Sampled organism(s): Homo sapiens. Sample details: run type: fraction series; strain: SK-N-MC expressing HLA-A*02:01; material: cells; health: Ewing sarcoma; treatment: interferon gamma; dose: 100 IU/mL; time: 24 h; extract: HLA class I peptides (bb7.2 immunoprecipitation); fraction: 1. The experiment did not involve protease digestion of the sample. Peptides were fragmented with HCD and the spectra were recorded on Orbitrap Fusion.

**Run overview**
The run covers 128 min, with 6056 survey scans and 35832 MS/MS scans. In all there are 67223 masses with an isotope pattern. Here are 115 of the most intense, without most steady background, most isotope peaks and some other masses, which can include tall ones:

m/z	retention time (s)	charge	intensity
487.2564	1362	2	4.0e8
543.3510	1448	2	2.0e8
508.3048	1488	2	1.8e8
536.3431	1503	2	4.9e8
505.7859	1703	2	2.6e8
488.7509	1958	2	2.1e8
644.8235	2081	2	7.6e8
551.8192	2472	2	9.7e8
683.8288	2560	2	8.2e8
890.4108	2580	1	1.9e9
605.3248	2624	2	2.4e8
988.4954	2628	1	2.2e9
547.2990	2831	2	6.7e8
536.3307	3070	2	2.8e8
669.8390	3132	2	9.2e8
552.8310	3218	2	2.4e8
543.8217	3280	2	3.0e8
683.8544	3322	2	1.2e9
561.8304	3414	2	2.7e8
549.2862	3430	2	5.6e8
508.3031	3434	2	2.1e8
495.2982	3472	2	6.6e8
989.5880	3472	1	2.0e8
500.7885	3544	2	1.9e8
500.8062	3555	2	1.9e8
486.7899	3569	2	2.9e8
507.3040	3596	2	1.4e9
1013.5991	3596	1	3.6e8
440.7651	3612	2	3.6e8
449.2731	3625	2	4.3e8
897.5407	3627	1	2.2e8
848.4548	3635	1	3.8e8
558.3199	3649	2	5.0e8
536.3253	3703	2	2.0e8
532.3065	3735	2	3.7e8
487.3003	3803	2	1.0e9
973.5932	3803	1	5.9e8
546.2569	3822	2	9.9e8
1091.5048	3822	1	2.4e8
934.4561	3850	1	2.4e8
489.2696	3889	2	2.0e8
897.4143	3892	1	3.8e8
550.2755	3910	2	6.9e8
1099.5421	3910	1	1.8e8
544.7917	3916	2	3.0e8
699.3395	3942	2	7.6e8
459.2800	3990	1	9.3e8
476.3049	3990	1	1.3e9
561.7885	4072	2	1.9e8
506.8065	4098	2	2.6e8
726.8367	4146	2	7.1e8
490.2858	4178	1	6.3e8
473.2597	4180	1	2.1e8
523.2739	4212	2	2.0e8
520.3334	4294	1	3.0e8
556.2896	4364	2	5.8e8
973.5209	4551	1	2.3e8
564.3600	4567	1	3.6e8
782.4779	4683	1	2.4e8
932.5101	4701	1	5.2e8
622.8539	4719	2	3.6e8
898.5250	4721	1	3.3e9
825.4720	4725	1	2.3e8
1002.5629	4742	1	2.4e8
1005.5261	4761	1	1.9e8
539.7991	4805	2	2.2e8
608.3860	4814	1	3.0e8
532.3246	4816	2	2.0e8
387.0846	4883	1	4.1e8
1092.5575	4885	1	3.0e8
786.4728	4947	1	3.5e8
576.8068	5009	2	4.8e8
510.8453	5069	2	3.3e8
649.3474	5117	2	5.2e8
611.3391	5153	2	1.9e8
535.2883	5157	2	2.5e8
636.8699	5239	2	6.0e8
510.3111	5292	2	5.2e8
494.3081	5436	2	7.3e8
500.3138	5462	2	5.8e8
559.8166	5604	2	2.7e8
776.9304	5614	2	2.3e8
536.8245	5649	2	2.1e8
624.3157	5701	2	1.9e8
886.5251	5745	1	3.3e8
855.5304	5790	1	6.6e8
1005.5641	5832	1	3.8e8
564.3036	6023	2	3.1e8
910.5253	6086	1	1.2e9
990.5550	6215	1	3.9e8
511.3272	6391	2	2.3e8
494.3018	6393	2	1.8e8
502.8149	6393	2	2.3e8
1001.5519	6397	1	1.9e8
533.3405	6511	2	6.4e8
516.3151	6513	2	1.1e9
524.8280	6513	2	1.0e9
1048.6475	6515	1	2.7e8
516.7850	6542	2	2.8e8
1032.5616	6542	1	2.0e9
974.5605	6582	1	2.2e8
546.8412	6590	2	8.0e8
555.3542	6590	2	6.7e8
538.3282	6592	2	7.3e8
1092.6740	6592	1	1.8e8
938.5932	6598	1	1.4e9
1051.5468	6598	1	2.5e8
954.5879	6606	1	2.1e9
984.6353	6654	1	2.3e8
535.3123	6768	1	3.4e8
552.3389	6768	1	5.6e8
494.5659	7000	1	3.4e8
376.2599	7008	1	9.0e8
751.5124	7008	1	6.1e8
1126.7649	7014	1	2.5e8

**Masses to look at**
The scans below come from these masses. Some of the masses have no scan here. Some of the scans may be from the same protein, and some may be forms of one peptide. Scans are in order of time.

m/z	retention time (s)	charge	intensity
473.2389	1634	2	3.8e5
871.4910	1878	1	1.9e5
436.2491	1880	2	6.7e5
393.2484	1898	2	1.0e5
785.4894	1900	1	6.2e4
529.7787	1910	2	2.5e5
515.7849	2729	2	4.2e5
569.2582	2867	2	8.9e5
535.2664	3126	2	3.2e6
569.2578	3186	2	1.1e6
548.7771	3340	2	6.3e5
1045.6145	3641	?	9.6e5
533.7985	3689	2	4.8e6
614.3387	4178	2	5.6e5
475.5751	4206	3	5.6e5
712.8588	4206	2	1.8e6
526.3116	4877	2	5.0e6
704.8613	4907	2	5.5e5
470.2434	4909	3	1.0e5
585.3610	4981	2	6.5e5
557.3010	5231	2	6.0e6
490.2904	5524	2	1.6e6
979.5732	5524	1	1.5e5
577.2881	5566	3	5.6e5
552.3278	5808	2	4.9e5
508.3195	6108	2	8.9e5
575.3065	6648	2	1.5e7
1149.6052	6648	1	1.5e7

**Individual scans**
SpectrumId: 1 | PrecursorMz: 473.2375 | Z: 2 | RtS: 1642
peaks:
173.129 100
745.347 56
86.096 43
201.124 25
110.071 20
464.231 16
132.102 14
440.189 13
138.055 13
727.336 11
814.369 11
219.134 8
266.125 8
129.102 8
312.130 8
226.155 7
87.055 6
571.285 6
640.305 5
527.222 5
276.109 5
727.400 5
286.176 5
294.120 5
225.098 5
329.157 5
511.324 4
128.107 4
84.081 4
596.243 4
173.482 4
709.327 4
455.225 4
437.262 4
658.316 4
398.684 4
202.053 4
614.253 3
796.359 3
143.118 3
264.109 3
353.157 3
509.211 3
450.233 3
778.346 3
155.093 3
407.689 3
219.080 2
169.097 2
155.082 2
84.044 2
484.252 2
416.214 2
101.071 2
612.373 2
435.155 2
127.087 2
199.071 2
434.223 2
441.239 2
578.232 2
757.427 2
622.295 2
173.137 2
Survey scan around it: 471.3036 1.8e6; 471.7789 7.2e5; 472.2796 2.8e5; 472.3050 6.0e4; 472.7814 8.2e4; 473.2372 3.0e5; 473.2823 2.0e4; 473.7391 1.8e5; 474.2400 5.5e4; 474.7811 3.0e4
Annotated peaks:
mz,ion
132.102,y1 +L
219.134,y2 +S
434.223,y4 +QS
571.285,y5 +H
658.316,y6 +S
745.347,y7 +S
201.124,b2 +SL
640.305,b6
727.336,b7 +S
814.369,b8 +S
407.689,b8++
416.214,y4-H2O
622.295,b6-H2O
709.327,b7-H2O
796.359,b8-H2O
398.684,b8-H2O++
173.129,a2
464.231,p-H2O++
225.098,int. SH
266.125,int. HQ
294.120,int. SSH-H2O
312.130,int. SSH
353.157,int. SHQ
440.189,int. SSHQ
84.044,immonium Q-NH3
86.096,immonium L/I
101.071,immonium Q
110.071,immonium H
Best hit: SLSSHQSSL - 99%
From: Ubiquitin-associated protein 2 (UBAP2, Q5T6F2)
Likely also present: AM[+15.9949]DTPKPAV, charge 2, m/z 473.24; its peaks: b2 219.080, y3 286.176, b4 435.155, y5 511.324, y6 612.373, y7 727.400

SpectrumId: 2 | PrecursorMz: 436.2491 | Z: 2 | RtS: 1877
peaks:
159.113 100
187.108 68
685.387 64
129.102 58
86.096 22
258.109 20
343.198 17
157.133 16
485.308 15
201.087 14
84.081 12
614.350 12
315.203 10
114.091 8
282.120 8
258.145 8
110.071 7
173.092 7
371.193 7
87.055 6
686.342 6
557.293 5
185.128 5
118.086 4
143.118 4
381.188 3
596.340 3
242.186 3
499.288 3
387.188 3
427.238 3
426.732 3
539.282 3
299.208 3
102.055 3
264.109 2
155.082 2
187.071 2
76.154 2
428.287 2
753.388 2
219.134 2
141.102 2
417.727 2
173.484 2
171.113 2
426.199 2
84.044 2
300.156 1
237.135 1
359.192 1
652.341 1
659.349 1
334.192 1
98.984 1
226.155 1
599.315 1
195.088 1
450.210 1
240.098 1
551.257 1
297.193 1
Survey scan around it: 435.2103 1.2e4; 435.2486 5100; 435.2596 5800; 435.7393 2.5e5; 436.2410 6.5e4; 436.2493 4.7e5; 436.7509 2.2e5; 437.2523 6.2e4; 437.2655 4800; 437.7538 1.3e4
Annotated peaks:
mz,ion
315.203,y3 +KPA
428.287,y4 +L
485.308,y5 +G
614.350,y6 +E
187.108,b2 +SV
258.145,b3 +A
387.188,b4 +E
557.293,b6 +GL
685.387,b7 +K
343.198,b7++
297.193,y3-H2O
596.340,y6-H2O
426.199,b5-H2O
539.282,b6-H2O
334.192,b7-H2O++
159.113,a2
359.192,a4
427.238,p-H2O++
143.118,int. VA-CO
171.113,int. VA
173.092,int. AE-CO
187.071,int. EG
201.087,int. AE
226.155,int. KP
240.098,int. AEG-H2O
242.186,int. LK
258.109,int. AEG
299.208,int. GLK
300.156,int. VAE
371.193,int. AEGL
84.044,immonium E-H2O
84.081,immonium K-NH3
86.096,immonium L/I
102.055,immonium E
Best hit: SVAEGLKPA - 99%
From: B-cell lymphoma 6 protein (BCL6, P41182)
Likely also present: ALSGHVSTV, charge 2, m/z 435.74; its peaks: y1 118.086, b2 185.128, y2 219.134, y6 599.315, b7 652.341, y7 686.342, b8 753.388

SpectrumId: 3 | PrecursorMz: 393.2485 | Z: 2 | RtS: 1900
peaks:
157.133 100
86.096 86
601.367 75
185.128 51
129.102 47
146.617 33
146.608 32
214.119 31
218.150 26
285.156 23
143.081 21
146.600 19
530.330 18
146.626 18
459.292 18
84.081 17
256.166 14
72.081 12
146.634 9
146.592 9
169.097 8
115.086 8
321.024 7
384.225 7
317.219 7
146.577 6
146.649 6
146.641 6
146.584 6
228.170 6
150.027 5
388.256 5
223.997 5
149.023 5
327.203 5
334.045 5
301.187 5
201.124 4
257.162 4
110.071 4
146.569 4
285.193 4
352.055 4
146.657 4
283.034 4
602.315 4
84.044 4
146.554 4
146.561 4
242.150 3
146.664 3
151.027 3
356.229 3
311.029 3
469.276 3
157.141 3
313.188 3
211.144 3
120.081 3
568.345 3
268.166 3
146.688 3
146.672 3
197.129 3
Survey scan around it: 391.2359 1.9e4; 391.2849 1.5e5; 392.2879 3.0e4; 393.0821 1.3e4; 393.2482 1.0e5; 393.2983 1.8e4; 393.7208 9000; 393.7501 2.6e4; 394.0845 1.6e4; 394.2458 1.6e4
Annotated peaks:
mz,ion
218.150,y2 +KA
317.219,y3 +V
388.256,y4 +A
459.292,y5 +A
530.330,y6 +A
601.367,y7 +A
301.187,y7++
185.128,b2 +AL
256.166,b3 +A
327.203,b4 +A
469.276,b6 +AA
568.345,b7 +V
201.124,y2-NH3
157.133,a2
228.170,a3
115.086,int. AA-CO
143.081,int. AA
214.119,int. AAA
242.150,int. AAV
285.156,int. AAAA
313.188,int. AAAV
72.081,immonium V
84.081,immonium K-NH3
86.096,immonium L/I
Best hit: ALAAAAVKA - 99%
From: SWI/SNF complex subunit SMARCC2 (SMARCC2, Q8TAQ2)

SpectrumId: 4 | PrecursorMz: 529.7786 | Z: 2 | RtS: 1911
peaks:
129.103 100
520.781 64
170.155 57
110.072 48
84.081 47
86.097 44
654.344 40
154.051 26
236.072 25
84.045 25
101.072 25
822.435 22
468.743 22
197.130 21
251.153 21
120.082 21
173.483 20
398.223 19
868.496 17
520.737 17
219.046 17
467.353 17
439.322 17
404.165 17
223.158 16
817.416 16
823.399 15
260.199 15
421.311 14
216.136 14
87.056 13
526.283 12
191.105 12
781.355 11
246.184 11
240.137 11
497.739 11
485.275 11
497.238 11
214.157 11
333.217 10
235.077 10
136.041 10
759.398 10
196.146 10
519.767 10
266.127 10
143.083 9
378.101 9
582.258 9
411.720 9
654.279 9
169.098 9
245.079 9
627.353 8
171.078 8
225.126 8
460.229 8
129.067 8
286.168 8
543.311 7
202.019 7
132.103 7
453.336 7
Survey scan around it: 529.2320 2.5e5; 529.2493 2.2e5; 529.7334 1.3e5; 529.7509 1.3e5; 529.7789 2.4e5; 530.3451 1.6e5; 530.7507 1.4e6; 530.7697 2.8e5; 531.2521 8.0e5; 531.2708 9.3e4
Annotated peaks:
mz,ion
132.103,y1 +I
260.199,y2 +K
817.416,y7
225.126,b2-NH3
582.258,b5-H2O
654.279,b6-NH3
781.355,b7-H2O
101.072,a1
214.157,a2
520.781,p-H2O++
84.045,immonium E-H2O
84.081,immonium K-NH3
86.097,immonium L/I
87.056,immonium N
Best hit: QLDENAQKI - 90%
From: Disks large homolog 5 (DLG5, Q8TDM6)

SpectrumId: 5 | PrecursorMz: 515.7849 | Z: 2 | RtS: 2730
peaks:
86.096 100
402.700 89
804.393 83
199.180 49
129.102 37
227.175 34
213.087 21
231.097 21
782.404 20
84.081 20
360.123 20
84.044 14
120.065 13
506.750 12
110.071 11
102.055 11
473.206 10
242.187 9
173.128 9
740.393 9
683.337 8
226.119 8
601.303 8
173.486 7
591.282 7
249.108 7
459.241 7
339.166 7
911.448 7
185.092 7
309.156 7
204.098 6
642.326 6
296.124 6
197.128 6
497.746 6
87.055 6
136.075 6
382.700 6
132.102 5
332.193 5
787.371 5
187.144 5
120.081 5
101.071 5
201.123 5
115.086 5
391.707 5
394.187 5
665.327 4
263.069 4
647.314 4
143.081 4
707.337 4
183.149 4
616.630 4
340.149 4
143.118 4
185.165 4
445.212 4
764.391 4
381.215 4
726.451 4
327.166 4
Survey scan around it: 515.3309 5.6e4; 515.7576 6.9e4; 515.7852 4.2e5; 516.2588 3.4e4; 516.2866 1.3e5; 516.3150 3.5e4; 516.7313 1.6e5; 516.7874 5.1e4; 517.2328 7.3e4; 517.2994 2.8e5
Annotated peaks:
mz,ion
204.098,y2 +NA
332.193,y3 +K
707.337,y6 +DM[+15.9949]L
804.393,y7 +P
402.700,y7++
459.241,y8++ +L
227.175,b2 +IL
740.393,y7-CH4SO
787.371,y7-NH3
394.187,y7-NH3++
199.180,a2
185.092,int. PD-CO
213.087,int. PD
242.187,int. LK
263.069,int. DM[+15.9949]
360.123,int. PDM[+15.9949]
473.206,int. LPDM[+15.9949]
601.303,int. PDM[+15.9949]LK
84.081,immonium K-NH3
86.096,immonium L/I
87.055,immonium N
Best hit: ILPDM[+15.9949]LKNA - 90%
From: Small nuclear ribonucleoprotein Sm D3 (SNRPD3, P62318)

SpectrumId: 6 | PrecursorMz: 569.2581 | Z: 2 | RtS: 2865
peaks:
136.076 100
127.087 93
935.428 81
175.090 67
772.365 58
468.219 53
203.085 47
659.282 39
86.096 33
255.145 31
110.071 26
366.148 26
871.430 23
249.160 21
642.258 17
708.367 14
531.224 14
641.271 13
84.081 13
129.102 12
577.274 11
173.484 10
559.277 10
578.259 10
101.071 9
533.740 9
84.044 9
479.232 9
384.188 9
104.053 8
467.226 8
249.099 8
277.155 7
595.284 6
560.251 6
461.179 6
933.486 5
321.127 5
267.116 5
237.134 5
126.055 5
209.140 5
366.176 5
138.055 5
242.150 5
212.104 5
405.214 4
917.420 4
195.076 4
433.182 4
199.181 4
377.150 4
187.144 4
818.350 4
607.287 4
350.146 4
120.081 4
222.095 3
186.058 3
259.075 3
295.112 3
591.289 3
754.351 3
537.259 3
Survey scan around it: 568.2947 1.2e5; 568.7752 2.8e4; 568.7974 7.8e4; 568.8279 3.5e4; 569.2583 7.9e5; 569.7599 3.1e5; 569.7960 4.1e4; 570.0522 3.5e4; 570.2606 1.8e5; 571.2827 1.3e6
Annotated peaks:
mz,ion
255.145,y2 +HV
384.188,y3 +E
531.224,y4 +M[+15.9949]
659.282,y5 +Q
772.365,y6 +L
935.428,y7 +Y
468.219,y7++
533.740,y8++ +M
203.085,b2 +AM
366.148,b3 +Y
479.232,b4 +L
607.287,b5 +Q
237.134,y2-H2O
366.176,y3-H2O
467.226,y4-CH4SO
595.284,y5-CH4SO
641.271,y5-H2O
642.258,y5-NH3
708.367,y6-CH4SO
754.351,y6-H2O
871.430,y7-CH4SO
917.420,y7-H2O
175.090,a2
537.259,p-CH4SO++
560.251,p-H2O++
242.150,int. LQ
249.160,int. YL-CO
267.116,int. MY-CO
277.155,int. YL
295.112,int. MY
405.214,int. YLQ
84.044,immonium E-H2O
86.096,immonium L/I
101.071,immonium Q
104.053,immonium M
110.071,immonium H
136.076,immonium Y
Best hit: AMYLQM[+15.9949]EHV - 99%
From: B-cell lymphoma 6 protein (BCL6, P41182)

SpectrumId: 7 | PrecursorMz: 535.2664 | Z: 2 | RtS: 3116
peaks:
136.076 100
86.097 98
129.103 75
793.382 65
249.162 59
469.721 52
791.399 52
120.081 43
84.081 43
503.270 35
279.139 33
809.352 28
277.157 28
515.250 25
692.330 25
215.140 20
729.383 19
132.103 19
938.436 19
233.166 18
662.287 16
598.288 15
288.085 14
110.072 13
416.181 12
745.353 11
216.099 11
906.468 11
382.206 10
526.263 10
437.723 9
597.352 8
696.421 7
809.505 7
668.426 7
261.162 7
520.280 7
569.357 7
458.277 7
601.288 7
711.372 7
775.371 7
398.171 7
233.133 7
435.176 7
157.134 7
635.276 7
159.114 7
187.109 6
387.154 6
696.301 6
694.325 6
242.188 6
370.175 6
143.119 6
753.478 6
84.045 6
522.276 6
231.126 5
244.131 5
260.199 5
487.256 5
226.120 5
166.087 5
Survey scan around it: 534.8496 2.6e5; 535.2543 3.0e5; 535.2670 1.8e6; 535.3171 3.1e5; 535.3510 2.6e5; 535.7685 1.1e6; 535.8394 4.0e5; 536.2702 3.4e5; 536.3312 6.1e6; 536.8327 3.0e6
Annotated peaks:
mz,ion
132.103,y1 +L
279.139,y2 +M[+15.9949]
793.382,y7
906.468,y8 +L
277.157,b2 +YL
520.280,b4 +KD
692.330,b6 +GD
791.399,b7 +V
938.436,b8 +M[+15.9949]
469.721,b8++
215.140,y2-CH4SO
601.288,y6-CH4SO
729.383,y7-CH4SO
775.371,y7-H2O
249.162,a2
503.270,p-CH4SO++
526.263,p-H2O++
242.188,int. LK
244.131,int. KD
288.085,int. DGD
387.154,int. DGDV
416.181,int. KDGD
84.081,immonium K-NH3
86.097,immonium L/I
136.076,immonium Y
Best hit: YLKDGDVM[+15.9949]L - 99%
From: tRNA (34-2'-O)-methyltransferase regulator WDR6 (WDR6, Q9NNW5)

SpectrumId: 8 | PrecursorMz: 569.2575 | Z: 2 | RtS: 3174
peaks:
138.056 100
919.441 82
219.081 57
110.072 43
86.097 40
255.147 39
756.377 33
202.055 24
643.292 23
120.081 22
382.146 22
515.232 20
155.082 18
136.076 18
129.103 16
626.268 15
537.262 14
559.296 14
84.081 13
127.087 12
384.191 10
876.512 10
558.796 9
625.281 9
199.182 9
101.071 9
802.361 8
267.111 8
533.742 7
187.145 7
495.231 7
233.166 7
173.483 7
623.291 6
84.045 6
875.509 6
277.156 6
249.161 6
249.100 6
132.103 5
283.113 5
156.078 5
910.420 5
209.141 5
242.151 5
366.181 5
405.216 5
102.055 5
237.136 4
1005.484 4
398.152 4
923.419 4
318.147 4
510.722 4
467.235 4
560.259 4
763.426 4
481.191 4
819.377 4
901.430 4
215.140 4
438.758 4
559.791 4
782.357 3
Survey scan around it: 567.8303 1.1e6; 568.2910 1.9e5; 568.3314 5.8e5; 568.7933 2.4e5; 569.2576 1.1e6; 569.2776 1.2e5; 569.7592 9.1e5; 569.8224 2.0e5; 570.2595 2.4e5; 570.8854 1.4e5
The same precursor as scan 6, but 5 min later. A modification may sit on another residue here, which would move the fragments between the two sites. The peaks in common include that scan's y2, y3 and y8++.
Annotated peaks:
mz,ion
255.147,y2 +HV
384.191,y3 +E
515.232,y4 +M
643.292,y5 +Q
756.377,y6 +L
919.441,y7 +Y
533.742,y8++ +M[+15.9949]
219.081,b2 +AM[+15.9949]
382.146,b3 +Y
495.231,b4 +L
623.291,b5 +Q
510.722,b8++ +MEH
237.136,y2-H2O
366.181,y3-H2O
625.281,y5-H2O
626.268,y5-NH3
901.430,y7-H2O
155.082,b2-CH4SO
318.147,b3-CH4SO
819.377,b7-CH4SO
467.235,a4
537.262,p-CH4SO++
560.259,p-H2O++
242.151,int. LQ
249.100,int. EH-H2O
249.161,int. YL-CO
267.111,int. EH
277.156,int. YL
398.152,int. MEH
405.216,int. YLQ
84.045,immonium E-H2O
86.097,immonium L/I
101.071,immonium Q
102.055,immonium E
110.072,immonium H
136.076,immonium Y
Best hit: AM[+15.9949]YLQMEHV - 99%
From: B-cell lymphoma 6 protein (BCL6, P41182)

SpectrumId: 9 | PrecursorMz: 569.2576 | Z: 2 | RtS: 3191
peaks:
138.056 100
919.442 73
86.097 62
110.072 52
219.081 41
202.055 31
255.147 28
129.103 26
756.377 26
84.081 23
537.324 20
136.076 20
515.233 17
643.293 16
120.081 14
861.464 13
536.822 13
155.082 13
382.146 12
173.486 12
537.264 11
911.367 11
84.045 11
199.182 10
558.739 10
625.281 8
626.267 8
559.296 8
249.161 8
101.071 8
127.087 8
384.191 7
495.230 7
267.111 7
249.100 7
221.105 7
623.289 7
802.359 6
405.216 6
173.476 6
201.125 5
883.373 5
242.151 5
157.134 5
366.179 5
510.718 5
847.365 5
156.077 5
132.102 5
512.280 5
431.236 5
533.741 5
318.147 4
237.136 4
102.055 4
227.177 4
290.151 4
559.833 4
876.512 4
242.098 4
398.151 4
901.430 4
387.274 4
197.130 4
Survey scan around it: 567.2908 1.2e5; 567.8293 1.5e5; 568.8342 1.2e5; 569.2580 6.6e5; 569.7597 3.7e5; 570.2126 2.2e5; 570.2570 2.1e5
Same precursor as scan 8 and at about the same time. Recurring here: that scan's b8++, y2, y3, y4, y5, y6, y7 and y8++.
Annotated peaks:
mz,ion
255.147,y2 +HV
384.191,y3 +E
515.233,y4 +M
643.293,y5 +Q
756.377,y6 +L
919.442,y7 +Y
533.741,y8++ +M[+15.9949]
219.081,b2 +AM[+15.9949]
382.146,b3 +Y
495.230,b4 +L
623.289,b5 +Q
883.373,b7 +ME
510.718,b8++ +H
237.136,y2-H2O
366.179,y3-H2O
625.281,y5-H2O
626.267,y5-NH3
901.430,y7-H2O
155.082,b2-CH4SO
318.147,b3-CH4SO
537.264,p-CH4SO++
242.151,int. LQ
249.100,int. EH-H2O
267.111,int. EH
398.151,int. MEH
405.216,int. YLQ
84.045,immonium E-H2O
86.097,immonium L/I
101.071,immonium Q
102.055,immonium E
110.072,immonium H
136.076,immonium Y
Best hit: AM[+15.9949]YLQMEHV - 99%
From: B-cell lymphoma 6 protein (BCL6, P41182)

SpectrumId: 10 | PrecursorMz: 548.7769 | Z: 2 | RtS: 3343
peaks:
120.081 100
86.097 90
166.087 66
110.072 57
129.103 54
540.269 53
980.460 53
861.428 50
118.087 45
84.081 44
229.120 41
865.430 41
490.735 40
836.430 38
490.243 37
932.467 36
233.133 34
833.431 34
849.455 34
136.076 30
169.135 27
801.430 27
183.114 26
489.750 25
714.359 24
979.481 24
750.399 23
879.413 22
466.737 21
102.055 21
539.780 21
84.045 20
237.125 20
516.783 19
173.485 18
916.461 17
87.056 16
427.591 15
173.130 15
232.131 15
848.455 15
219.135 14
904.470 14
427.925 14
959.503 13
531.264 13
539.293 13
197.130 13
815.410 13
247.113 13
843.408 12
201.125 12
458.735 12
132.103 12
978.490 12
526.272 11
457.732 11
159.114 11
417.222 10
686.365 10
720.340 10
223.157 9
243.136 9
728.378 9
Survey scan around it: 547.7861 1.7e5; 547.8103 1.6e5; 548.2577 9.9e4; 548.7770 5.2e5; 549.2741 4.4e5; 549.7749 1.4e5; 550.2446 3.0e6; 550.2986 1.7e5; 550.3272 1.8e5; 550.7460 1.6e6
Annotated peaks:
mz,ion
118.087,y1 +V
232.131,y2 +N
836.430,y7
750.399,b6
865.430,b7 +D
979.481,b8 +N
490.243,b8++
197.130,b2-CH4SO
229.120,b4-NH3++
801.430,b7-CH4SO
233.133,a2
516.783,p-CH4SO++
539.780,p-H2O++
540.269,p-NH3++
86.097,immonium L/I
87.056,immonium N
136.076,immonium Y
Best hit: M[+15.9949]LGRYLDNV - 99%
From: TBC1 domain family member 9B (TBC1D9B, Q66K14)

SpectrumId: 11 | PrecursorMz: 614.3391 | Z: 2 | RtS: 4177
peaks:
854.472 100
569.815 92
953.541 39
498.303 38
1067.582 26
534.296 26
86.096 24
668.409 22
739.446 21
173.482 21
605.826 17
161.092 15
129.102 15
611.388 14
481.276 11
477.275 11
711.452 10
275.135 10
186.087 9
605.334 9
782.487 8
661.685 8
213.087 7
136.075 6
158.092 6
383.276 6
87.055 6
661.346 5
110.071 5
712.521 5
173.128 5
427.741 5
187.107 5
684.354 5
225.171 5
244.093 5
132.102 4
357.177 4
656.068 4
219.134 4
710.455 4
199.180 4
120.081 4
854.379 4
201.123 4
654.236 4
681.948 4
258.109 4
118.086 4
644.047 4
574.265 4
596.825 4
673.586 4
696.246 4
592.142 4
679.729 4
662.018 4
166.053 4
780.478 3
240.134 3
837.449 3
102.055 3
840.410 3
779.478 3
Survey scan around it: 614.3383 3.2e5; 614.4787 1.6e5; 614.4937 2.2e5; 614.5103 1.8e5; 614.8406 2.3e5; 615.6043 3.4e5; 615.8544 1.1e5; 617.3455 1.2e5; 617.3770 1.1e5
Annotated peaks:
mz,ion
161.092,y2 +AA
275.135,y3 +N
383.276,b3 +RLL
498.303,b4 +D
611.388,b5 +L
668.409,b6 +G
739.446,b7 +A
854.472,b8 +D
427.741,b8++
953.541,b9 +V
477.275,b9++
1067.582,b10 +N
534.296,b10++
569.815,b11++ +A
258.109,y3-NH3
357.177,y4-NH3
481.276,b4-NH3
837.449,b8-NH3
711.452,a7
605.334,p-H2O++
605.826,p-NH3++
158.092,int. NA-CO
186.087,int. NA
244.093,int. GAD
86.096,immonium L/I
87.055,immonium N
Best hit: RLLDLGADVNAA - 99%
From: Ankyrin repeat and SOCS box protein 6 (ASB6, Q9NWX5)

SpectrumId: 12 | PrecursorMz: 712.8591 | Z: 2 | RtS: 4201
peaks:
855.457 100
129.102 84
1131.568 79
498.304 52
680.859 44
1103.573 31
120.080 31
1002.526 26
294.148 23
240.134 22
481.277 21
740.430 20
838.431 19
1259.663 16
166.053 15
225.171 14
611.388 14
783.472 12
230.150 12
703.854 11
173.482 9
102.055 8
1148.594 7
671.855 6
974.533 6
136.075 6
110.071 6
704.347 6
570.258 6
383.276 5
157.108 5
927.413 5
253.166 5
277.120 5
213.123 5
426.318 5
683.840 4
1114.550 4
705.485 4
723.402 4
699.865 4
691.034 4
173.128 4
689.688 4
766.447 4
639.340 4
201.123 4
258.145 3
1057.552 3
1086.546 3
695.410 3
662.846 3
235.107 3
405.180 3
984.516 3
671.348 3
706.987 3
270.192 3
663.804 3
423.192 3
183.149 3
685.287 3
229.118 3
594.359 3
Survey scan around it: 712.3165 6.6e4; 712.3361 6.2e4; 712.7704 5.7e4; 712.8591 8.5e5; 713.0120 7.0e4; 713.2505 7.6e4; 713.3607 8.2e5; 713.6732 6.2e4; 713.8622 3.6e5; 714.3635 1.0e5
Annotated peaks:
mz,ion
166.053,y1 +M[+15.9949]
294.148,y2 +K
423.192,y3 +E
570.258,y4 +F
685.287,y5 +D
927.413,y7 +LE
270.192,b2 +RI
383.276,b3 +L
498.304,b4 +D
611.388,b5 +L
740.430,b6 +E
855.457,b7 +D
1002.526,b8 +F
1131.568,b9 +E
1259.663,b10 +K
230.150,y2-CH4SO
277.120,y2-NH3
405.180,y3-H2O
253.166,b2-NH3
481.277,b4-NH3
594.359,b5-NH3
723.402,b6-NH3
838.431,b7-NH3
984.516,b8-H2O
1114.550,b9-NH3
974.533,a8
1103.573,a9
680.859,p-CH4SO++
703.854,p-H2O++
704.347,p-NH3++
201.123,int. LD-CO
229.118,int. LD
240.134,int. EK-H2O
258.145,int. EK
102.055,immonium E
120.080,immonium F
Best hit: RILDLEDFEKM[+15.9949] - 99%
From: Disheveled-associated activator of morphogenesis 2 (DAAM2, Q86T65)

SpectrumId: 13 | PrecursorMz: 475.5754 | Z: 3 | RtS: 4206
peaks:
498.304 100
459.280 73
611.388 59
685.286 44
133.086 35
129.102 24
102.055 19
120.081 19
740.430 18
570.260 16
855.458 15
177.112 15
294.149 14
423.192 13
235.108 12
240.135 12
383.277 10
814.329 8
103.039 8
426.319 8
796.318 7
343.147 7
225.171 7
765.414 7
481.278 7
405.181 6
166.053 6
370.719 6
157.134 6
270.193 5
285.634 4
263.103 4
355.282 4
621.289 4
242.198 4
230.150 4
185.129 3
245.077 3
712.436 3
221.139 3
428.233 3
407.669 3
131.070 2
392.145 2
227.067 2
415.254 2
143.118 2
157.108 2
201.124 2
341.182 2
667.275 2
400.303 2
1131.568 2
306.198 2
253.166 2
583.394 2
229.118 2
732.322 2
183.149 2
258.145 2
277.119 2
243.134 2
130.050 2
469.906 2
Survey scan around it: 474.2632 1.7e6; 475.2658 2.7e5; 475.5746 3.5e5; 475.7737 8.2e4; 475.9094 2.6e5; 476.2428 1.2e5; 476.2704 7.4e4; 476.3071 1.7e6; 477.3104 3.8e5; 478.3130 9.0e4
The same neutral mass as scan 12, in a different charge state and at about the same time. Shared peaks include that scan's b6, b7, b9, y1, y2, y3, y4 and y5.
Annotated peaks:
mz,ion
166.053,y1 +M[+15.9949]
294.149,y2 +K
423.192,y3 +E
570.260,y4 +F
285.634,y4++
685.286,y5 +D
343.147,y5++
814.329,y6 +E
407.669,y6++
270.193,b2 +RI
383.277,b3 +L
498.304,b4 +D
611.388,b5 +L
306.198,b5++
740.430,b6 +E
370.719,b6++
855.458,b7 +D
428.233,b7++
1131.568,b9 +FE
230.150,y2-CH4SO
277.119,y2-NH3
405.181,y3-H2O
621.289,y5-CH4SO
667.275,y5-H2O
796.318,y6-H2O
253.166,b2-NH3
481.278,b4-NH3
242.198,a2
355.282,a3
583.394,a5
712.436,a6
201.124,int. LD-CO
227.067,int. ED-H2O
229.118,int. LD
235.108,int. DF-CO
240.135,int. EK-H2O
243.134,int. LE
245.077,int. ED
258.145,int. EK
263.103,int. DF
392.145,int. EDF
102.055,immonium E
120.081,immonium F
Best hit: RILDLEDFEKM[+15.9949] - 99%
From: Disheveled-associated activator of morphogenesis 2 (DAAM2, Q86T65)

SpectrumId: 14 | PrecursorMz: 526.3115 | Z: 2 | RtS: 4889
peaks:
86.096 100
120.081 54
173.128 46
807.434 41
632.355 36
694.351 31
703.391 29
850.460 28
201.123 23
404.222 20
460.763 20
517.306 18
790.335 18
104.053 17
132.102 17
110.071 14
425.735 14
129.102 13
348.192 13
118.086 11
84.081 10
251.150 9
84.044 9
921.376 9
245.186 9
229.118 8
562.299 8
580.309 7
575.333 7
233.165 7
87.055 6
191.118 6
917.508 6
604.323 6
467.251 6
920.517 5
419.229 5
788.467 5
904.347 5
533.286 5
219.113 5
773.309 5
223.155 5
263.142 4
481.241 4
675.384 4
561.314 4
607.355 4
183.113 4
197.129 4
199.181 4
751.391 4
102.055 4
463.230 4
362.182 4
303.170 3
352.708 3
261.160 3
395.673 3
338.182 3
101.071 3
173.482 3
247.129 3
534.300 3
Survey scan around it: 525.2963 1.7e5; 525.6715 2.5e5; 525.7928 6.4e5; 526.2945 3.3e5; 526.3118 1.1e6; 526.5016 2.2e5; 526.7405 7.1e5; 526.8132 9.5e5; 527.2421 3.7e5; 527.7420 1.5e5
Annotated peaks:
mz,ion
132.102,y1 +L
245.186,y2 +L
251.150,b2 +HL
481.241,b4 +ET
580.309,b5 +V
694.351,b6 +N
807.434,b7 +L
404.222,b7++
920.517,b8 +L
460.763,b8++
362.182,b3-H2O
463.230,b4-H2O
562.299,b5-H2O
223.155,a2
517.306,p-H2O++
84.044,immonium E-H2O
86.096,immonium L/I
87.055,immonium N
102.055,immonium E
110.071,immonium H
Best hit: HLETVNLLL - 95%
From: Serine/threonine-protein phosphatase 6 regulatory ankyrin repeat subunit C (ANKRD52, Q8NB46)
Likely also present: SLFAGGMLRV, charge 2, m/z 525.79; its peaks: y1 118.086, b2 201.123, b3 348.192, b4 419.229, y5 575.333, y6 632.355, y7 703.391, y8 850.460

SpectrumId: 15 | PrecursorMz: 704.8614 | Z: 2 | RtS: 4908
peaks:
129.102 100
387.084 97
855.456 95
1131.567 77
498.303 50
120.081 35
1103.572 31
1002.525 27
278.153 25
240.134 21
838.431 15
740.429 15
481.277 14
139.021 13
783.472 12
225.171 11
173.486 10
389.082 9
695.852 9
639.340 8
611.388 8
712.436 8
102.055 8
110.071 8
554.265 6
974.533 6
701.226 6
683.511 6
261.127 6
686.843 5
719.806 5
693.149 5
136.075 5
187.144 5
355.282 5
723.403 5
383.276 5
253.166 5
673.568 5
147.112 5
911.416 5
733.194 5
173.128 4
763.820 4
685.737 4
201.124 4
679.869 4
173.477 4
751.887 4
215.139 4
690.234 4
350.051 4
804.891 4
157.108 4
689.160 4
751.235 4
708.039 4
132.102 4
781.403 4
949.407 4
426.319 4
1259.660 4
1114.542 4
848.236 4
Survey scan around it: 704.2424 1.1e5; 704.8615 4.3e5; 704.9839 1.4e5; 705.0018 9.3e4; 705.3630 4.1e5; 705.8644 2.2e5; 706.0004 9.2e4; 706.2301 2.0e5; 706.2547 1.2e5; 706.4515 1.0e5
Compared with scan 12, the neutral mass is about 16.00 Da lighter. The peaks in common include scan 12's b3, b4, b5, b6, b7, b8, b9 and b10. Shifted by that mass: scan 12's y2 to 278.153, y4 to 554.265, y7 to 911.416.
Annotated peaks:
mz,ion
278.153,y2 +KM
554.265,y4 +FE
911.416,y7 +LED
383.276,b3 +RIL
498.303,b4 +D
611.388,b5 +L
740.429,b6 +E
855.456,b7 +D
1002.525,b8 +F
1131.567,b9 +E
1259.660,b10 +K
261.127,y2-NH3
253.166,b2-NH3
481.277,b4-NH3
723.403,b6-NH3
838.431,b7-NH3
1114.542,b9-NH3
355.282,a3
712.436,a6
974.533,a8
1103.572,a9
695.852,p-H2O++
102.055,immonium E
120.081,immonium F
Best hit: RILDLEDFEKM - 99%
From: Disheveled-associated activator of morphogenesis 2 (DAAM2, Q86T65)

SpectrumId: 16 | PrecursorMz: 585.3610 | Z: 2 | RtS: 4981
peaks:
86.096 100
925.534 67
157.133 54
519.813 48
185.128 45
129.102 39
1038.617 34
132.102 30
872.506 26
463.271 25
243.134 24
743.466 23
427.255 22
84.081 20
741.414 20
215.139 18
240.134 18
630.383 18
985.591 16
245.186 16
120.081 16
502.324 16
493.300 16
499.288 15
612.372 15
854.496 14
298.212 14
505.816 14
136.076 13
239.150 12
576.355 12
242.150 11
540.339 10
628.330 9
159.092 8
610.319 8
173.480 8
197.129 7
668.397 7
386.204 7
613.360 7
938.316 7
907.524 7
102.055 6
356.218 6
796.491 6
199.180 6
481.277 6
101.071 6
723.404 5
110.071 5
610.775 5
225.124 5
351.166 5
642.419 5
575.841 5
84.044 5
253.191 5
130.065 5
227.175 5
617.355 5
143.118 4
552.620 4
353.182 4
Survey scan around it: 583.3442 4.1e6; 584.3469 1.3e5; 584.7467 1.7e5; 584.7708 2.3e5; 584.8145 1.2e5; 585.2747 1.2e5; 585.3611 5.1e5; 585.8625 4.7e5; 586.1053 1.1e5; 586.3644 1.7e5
Annotated peaks:
mz,ion
132.102,y1 +L
245.186,y2 +L
985.591,y10
185.128,b2 +AL
242.150,b3 +G
386.204,b5 +GS
499.288,b6 +L
628.330,b7 +E
741.414,b8 +L
854.496,b9 +I
925.534,b10 +A
1038.617,b11 +L
227.175,y2-H2O
298.212,y3-H2O
481.277,b6-H2O
610.319,b7-H2O
723.404,b8-H2O
907.524,b10-H2O
157.133,a2
576.355,p-H2O++
215.139,int. LE-CO
225.124,int. LE-H2O
243.134,int. LE
356.218,int. LEL
427.255,int. ELIA
84.044,immonium E-H2O
86.096,immonium L/I
102.055,immonium E
Best hit: ALGGSLELIALL - 99%
From: Caskin-2 (CASKIN2, Q8WXE0)

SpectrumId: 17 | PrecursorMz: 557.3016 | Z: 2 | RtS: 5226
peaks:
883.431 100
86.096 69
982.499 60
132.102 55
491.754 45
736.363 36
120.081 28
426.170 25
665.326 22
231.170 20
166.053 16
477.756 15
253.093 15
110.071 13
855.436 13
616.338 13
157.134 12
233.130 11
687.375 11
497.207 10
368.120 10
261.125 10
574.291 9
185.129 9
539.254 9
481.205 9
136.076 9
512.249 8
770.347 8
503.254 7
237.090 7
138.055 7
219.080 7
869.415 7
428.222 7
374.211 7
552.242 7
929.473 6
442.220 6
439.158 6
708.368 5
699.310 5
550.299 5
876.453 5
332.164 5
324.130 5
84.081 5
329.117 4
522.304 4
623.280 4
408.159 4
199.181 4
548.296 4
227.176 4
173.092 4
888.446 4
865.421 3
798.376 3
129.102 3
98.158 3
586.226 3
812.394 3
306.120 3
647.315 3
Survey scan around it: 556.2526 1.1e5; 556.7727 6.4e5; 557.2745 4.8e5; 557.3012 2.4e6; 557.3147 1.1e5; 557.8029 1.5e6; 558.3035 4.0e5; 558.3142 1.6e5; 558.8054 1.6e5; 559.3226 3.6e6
Annotated peaks:
mz,ion
132.102,y1 +L
231.170,y2 +V
929.473,y8
185.129,b2 +AL
550.299,b5 +LDH
665.326,b6 +D
736.363,b7 +A
883.431,b8 +F
442.220,b8++
982.499,b9 +V
491.754,b9++
798.376,y7-H2O
647.315,b6-H2O
865.421,b8-H2O
157.134,a2
522.304,a5
708.368,a7
855.436,a8
548.296,p-H2O++
199.181,int. LL-CO
227.176,int. LL
253.093,int. DH
324.130,int. HDA
368.120,int. DHD
439.158,int. DHDA
481.205,int. LDHD
86.096,immonium L/I
110.071,immonium H
120.081,immonium F
Best hit: ALLDHDAFVL - 99%
From: Serine/threonine-protein phosphatase 6 regulatory ankyrin repeat subunit C (ANKRD52, Q8NB46)

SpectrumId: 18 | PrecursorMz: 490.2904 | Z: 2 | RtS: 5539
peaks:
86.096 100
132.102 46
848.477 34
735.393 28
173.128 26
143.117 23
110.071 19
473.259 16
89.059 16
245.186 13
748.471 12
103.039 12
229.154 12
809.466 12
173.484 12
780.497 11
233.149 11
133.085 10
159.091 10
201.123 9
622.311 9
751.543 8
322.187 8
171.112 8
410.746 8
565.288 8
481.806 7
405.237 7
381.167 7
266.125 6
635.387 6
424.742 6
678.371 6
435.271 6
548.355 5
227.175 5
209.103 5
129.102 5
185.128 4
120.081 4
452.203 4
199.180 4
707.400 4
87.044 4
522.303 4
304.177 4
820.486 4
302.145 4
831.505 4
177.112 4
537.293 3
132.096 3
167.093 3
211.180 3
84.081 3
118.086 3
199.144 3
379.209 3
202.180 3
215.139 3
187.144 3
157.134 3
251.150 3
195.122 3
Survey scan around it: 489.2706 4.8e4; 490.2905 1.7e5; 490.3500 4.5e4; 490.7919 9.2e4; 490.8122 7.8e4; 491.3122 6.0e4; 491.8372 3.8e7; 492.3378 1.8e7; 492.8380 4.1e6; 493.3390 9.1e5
Annotated peaks:
mz,ion
132.102,y1 +L
245.186,y2 +L
185.128,b2 +AL
379.209,b4 +GH
565.288,b5 +W
678.371,b6 +L
735.393,b7 +G
848.477,b8 +L
424.742,b8++
227.175,y2-H2O
157.134,a2
537.293,a5
707.400,a7
820.486,a8
143.117,int. LG-CO
171.112,int. LG
381.167,int. GHW
86.096,immonium L/I
110.071,immonium H
159.091,immonium W
Best hit: ALGHWLGLL - 90%
From: Mannosyl-oligosaccharide glucosidase (MOGS, Q13724)

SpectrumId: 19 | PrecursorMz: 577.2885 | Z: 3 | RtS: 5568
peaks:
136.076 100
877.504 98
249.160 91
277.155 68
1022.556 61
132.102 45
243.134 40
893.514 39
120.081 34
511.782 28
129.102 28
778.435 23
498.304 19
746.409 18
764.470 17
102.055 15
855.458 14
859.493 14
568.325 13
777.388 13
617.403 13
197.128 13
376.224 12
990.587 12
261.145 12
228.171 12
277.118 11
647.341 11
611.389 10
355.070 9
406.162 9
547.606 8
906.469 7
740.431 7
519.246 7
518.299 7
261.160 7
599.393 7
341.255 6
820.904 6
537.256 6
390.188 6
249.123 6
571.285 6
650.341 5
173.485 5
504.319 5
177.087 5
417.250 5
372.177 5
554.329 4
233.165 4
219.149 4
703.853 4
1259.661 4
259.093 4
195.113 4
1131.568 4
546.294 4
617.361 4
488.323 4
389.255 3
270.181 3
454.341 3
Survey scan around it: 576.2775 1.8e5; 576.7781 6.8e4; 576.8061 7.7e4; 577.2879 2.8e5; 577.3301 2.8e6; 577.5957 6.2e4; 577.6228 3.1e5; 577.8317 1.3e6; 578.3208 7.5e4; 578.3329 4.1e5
Against scan 13, the neutral mass is about 305.14 Da heavier. The peaks in common include scan 13's b4, b5, b6, b7 and b9.
Annotated peaks:
mz,ion
177.087,y2 +SA
498.304,b4
611.389,b5 +L
740.431,b6 +E
855.458,b7 +D
1131.568,b9 +FE
1259.661,b10 +K
703.853,b11++ +M[+15.9949]
777.388,b12++ +F
820.904,b13++ +S
571.285,p-H2O+++
102.055,immonium E
120.081,immonium F
Best hit: RILDLEDFEKM[+15.9949]FSA - 90%
From: Disheveled-associated activator of morphogenesis 2 (DAAM2, Q86T65)
Likely also present: YLVKIFEEL, charge 2, m/z 577.33; its peaks: y1 132.102, y2 261.145, b2 277.155, b3 376.224, y3 390.188, b4 504.319, y4 537.256, b5 617.403, y5 650.341, b6 764.470, y6 778.435, y7 877.504, b7 893.514, y8 990.587, b8 1022.556

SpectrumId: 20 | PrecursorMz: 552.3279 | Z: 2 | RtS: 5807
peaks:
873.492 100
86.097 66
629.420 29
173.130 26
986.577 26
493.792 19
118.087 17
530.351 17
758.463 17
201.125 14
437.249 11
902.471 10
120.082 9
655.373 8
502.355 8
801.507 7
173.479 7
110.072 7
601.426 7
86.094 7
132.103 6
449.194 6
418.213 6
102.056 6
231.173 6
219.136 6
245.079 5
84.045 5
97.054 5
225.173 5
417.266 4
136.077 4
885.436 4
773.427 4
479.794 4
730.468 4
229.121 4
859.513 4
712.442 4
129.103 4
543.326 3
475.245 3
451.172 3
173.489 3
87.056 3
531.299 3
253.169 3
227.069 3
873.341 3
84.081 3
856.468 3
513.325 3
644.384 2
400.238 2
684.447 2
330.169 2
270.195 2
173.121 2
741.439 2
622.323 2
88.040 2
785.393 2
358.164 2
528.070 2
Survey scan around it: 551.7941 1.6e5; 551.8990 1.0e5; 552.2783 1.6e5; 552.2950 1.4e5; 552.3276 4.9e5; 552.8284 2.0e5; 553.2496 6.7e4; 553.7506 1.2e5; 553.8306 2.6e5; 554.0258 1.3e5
Annotated peaks:
mz,ion
118.087,y1 +V
231.173,y2 +L
475.245,y4 +ED
270.195,b2 +RL
417.266,b3 +F
530.351,b4 +L
629.420,b5 +V
758.463,b6 +E
873.492,b7 +D
437.249,b7++
986.577,b8 +L
493.792,b8++
253.169,b2-NH3
400.238,b3-NH3
513.325,b4-NH3
741.439,b6-NH3
856.468,b7-NH3
502.355,a4
601.426,a5
730.468,a6
543.326,p-H2O++
227.069,int. ED-H2O
229.121,int. VE
245.079,int. ED
358.164,int. EDL
84.045,immonium E-H2O
86.097,immonium L/I
88.040,immonium D
102.056,immonium E
120.082,immonium F
Best hit: RLFLVEDLV - 99%
From: Reticulon-3 (RTN3, O95197)
Likely also present: SLEELLHYV, charge 2, m/z 551.79; its peaks: b2 201.125, b3 330.169, y3 418.213, y4 531.299, y5 644.384, y6 773.427, y7 902.471

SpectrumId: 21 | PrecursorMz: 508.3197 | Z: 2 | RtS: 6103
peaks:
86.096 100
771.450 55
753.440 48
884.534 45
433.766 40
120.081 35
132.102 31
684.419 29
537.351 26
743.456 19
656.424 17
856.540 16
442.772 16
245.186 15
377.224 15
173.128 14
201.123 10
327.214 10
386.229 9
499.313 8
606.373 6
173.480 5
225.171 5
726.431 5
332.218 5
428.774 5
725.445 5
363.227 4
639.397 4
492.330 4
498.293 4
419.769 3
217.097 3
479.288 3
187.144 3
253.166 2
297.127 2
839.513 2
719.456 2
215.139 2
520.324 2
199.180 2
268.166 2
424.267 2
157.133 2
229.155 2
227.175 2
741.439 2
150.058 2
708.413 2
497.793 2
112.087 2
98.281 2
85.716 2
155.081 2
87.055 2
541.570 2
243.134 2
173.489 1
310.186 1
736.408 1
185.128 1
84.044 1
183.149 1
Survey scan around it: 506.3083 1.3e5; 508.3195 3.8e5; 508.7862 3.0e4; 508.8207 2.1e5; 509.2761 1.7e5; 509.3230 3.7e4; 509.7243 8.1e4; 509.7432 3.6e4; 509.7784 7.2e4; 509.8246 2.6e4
Annotated peaks:
mz,ion
132.102,y1 +L
245.186,y2 +L
332.218,y3 +S
479.288,y4 +F
327.214,b3 +RLG
424.267,b4 +P
537.351,b5 +L
684.419,b6 +F
771.450,b7 +S
386.229,b7++
884.534,b8 +L
442.772,b8++
227.175,y2-H2O
253.166,b2-NH3
310.186,b3-NH3
520.324,b5-NH3
753.440,b7-H2O
377.224,b7-H2O++
433.766,b8-H2O++
656.424,a6
743.456,a7
856.540,a8
499.313,p-H2O++
155.081,int. GP
173.128,int. SL-CO
201.123,int. SL
268.166,int. LGP
86.096,immonium L/I
112.087,immonium R-NH3
120.081,immonium F
Best hit: RLGPLFSLL - 99%
From: 26S proteasome non-ATPase regulatory subunit 5 (PSMD5, Q16401)

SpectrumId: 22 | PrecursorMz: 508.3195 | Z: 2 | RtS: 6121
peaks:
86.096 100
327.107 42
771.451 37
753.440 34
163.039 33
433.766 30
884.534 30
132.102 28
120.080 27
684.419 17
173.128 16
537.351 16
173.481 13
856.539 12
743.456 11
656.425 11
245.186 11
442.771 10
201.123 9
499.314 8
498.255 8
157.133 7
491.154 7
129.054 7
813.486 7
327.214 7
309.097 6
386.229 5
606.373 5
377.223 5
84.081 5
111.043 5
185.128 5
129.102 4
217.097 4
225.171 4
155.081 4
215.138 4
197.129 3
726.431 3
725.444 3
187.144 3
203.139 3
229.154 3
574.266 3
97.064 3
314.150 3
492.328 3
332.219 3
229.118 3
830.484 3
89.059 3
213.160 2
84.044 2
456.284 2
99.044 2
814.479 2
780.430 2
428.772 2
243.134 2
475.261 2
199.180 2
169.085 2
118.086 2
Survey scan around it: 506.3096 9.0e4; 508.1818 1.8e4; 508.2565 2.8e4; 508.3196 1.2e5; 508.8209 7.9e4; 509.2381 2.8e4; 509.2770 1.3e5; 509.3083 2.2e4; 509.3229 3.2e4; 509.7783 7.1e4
Same precursor as scan 21 and at about the same time. The peaks in common include that scan's b6, b7, b7++, b8, b8++, y1, y2 and y3.
Annotated peaks:
mz,ion
132.102,y1 +L
245.186,y2 +L
332.219,y3 +S
327.214,b3 +RLG
537.351,b5 +PL
684.419,b6 +F
771.451,b7 +S
386.229,b7++
884.534,b8 +L
442.771,b8++
753.440,b7-H2O
377.223,b7-H2O++
433.766,b8-H2O++
656.425,a6
743.456,a7
856.539,a8
499.314,p-H2O++
155.081,int. GP
173.128,int. SL-CO
201.123,int. SL
86.096,immonium L/I
120.080,immonium F
Best hit: RLGPLFSLL - 95%
From: 26S proteasome non-ATPase regulatory subunit 5 (PSMD5, Q16401)

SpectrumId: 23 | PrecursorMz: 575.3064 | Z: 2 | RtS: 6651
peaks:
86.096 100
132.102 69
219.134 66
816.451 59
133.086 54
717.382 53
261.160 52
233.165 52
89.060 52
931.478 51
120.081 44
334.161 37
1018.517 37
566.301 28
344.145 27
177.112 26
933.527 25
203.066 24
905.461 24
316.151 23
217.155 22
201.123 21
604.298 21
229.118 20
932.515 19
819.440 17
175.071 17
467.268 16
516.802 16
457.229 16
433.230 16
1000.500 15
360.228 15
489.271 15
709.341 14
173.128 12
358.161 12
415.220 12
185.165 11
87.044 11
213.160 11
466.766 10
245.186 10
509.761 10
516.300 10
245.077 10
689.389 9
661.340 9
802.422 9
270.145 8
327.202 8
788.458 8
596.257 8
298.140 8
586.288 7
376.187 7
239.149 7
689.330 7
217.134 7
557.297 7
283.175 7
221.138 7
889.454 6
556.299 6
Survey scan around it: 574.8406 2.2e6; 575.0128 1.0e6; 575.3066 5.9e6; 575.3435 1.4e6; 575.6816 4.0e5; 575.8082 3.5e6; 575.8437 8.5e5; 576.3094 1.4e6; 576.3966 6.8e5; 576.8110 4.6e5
Annotated peaks:
mz,ion
132.102,y1 +L
219.134,y2 +S
334.161,y3 +D
433.230,y4 +V
661.340,y6 +DL
889.454,y8 +VE
261.160,b2 +FL
360.228,b3 +V
489.271,b4 +E
604.298,b5 +D
717.382,b6 +L
816.451,b7 +V
931.478,b8 +D
1018.517,b9 +S
201.123,y2-H2O
316.151,y3-H2O
415.220,y4-H2O
586.288,b5-H2O
1000.500,b9-H2O
233.165,a2
689.389,a6
788.458,a7
566.301,p-H2O++
175.071,int. DS-CO
185.165,int. LV-CO
203.066,int. DS
213.160,int. LV
229.118,int. VE
245.077,int. ED
344.145,int. VED
358.161,int. EDL
457.229,int. LVED
86.096,immonium L/I
120.081,immonium F
Best hit: FLVEDLVDSL - 99%
From: Reticulon-3 (RTN3, O95197) (or a close relative)

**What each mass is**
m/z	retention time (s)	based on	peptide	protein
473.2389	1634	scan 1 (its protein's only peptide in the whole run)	SLSSHQSSL	UBAP2 (rests on one peptide)
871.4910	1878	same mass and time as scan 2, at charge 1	SVAEGLKPA	BCL6
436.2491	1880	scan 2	SVAEGLKPA	BCL6
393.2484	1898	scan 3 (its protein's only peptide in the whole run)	ALAAAAVKA	SMARCC2 (rests on one peptide)
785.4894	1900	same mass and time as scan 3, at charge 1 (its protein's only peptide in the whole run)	ALAAAAVKA	SMARCC2 (rests on one peptide)
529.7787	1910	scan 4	QLDENAQKI	DLG5
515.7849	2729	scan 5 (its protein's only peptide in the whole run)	ILPDM[+15.9949]LKNA	SNRPD3 (rests on one peptide)
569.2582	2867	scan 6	AMYLQM[+15.9949]EHV	BCL6
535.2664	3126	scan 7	YLKDGDVM[+15.9949]L	WDR6
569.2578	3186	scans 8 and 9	AM[+15.9949]YLQMEHV	BCL6
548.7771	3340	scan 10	M[+15.9949]LGRYLDNV	TBC1D9B
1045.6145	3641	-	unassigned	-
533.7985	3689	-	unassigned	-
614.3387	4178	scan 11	RLLDLGADVNAA	ASB6
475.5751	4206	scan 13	RILDLEDFEKM[+15.9949]	DAAM2
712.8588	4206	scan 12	RILDLEDFEKM[+15.9949]	DAAM2
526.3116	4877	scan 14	HLETVNLLL	ANKRD52
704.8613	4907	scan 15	RILDLEDFEKM	DAAM2
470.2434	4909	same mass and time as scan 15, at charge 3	RILDLEDFEKM	DAAM2
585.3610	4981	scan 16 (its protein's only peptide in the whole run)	ALGGSLELIALL	CASKIN2 (rests on one peptide)
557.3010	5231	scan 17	ALLDHDAFVL	ANKRD52
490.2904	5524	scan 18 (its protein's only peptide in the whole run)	ALGHWLGLL	MOGS (rests on one peptide)
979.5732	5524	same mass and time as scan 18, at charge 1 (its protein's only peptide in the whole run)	ALGHWLGLL	MOGS (rests on one peptide)
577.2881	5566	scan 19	RILDLEDFEKM[+15.9949]FSA	DAAM2
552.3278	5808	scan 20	RLFLVEDLV	RTN3
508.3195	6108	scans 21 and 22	RLGPLFSLL	PSMD5
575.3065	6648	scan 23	FLVEDLVDSL	RTN3 (or a close relative)
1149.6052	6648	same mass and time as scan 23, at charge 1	FLVEDLVDSL	RTN3 (or a close relative)

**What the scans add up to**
- Scans 2, 6, 8 and 9: 2 peptides of B-cell lymphoma 6 protein (BCL6, P41182). These scans cover residues 109-117 and 276-284 of its 706 residues.
- Scans 12, 13, 15 and 19: 2 peptides of Disheveled-associated activator of morphogenesis 2 (DAAM2, Q86T65). These scans cover residues 633-646 of its 1068 residues.
- Scans 14 and 17: 2 peptides of Serine/threonine-protein phosphatase 6 regulatory ankyrin repeat subunit C (ANKRD52, Q8NB46). These scans cover residues 152-160 and 739-748 of its 1076 residues.
- Scans 20 and 23: 2 peptides of Reticulon-3 (RTN3, O95197). These scans cover residues 947-958 of its 1032 residues. 1 of the peptides could also come from a close relative.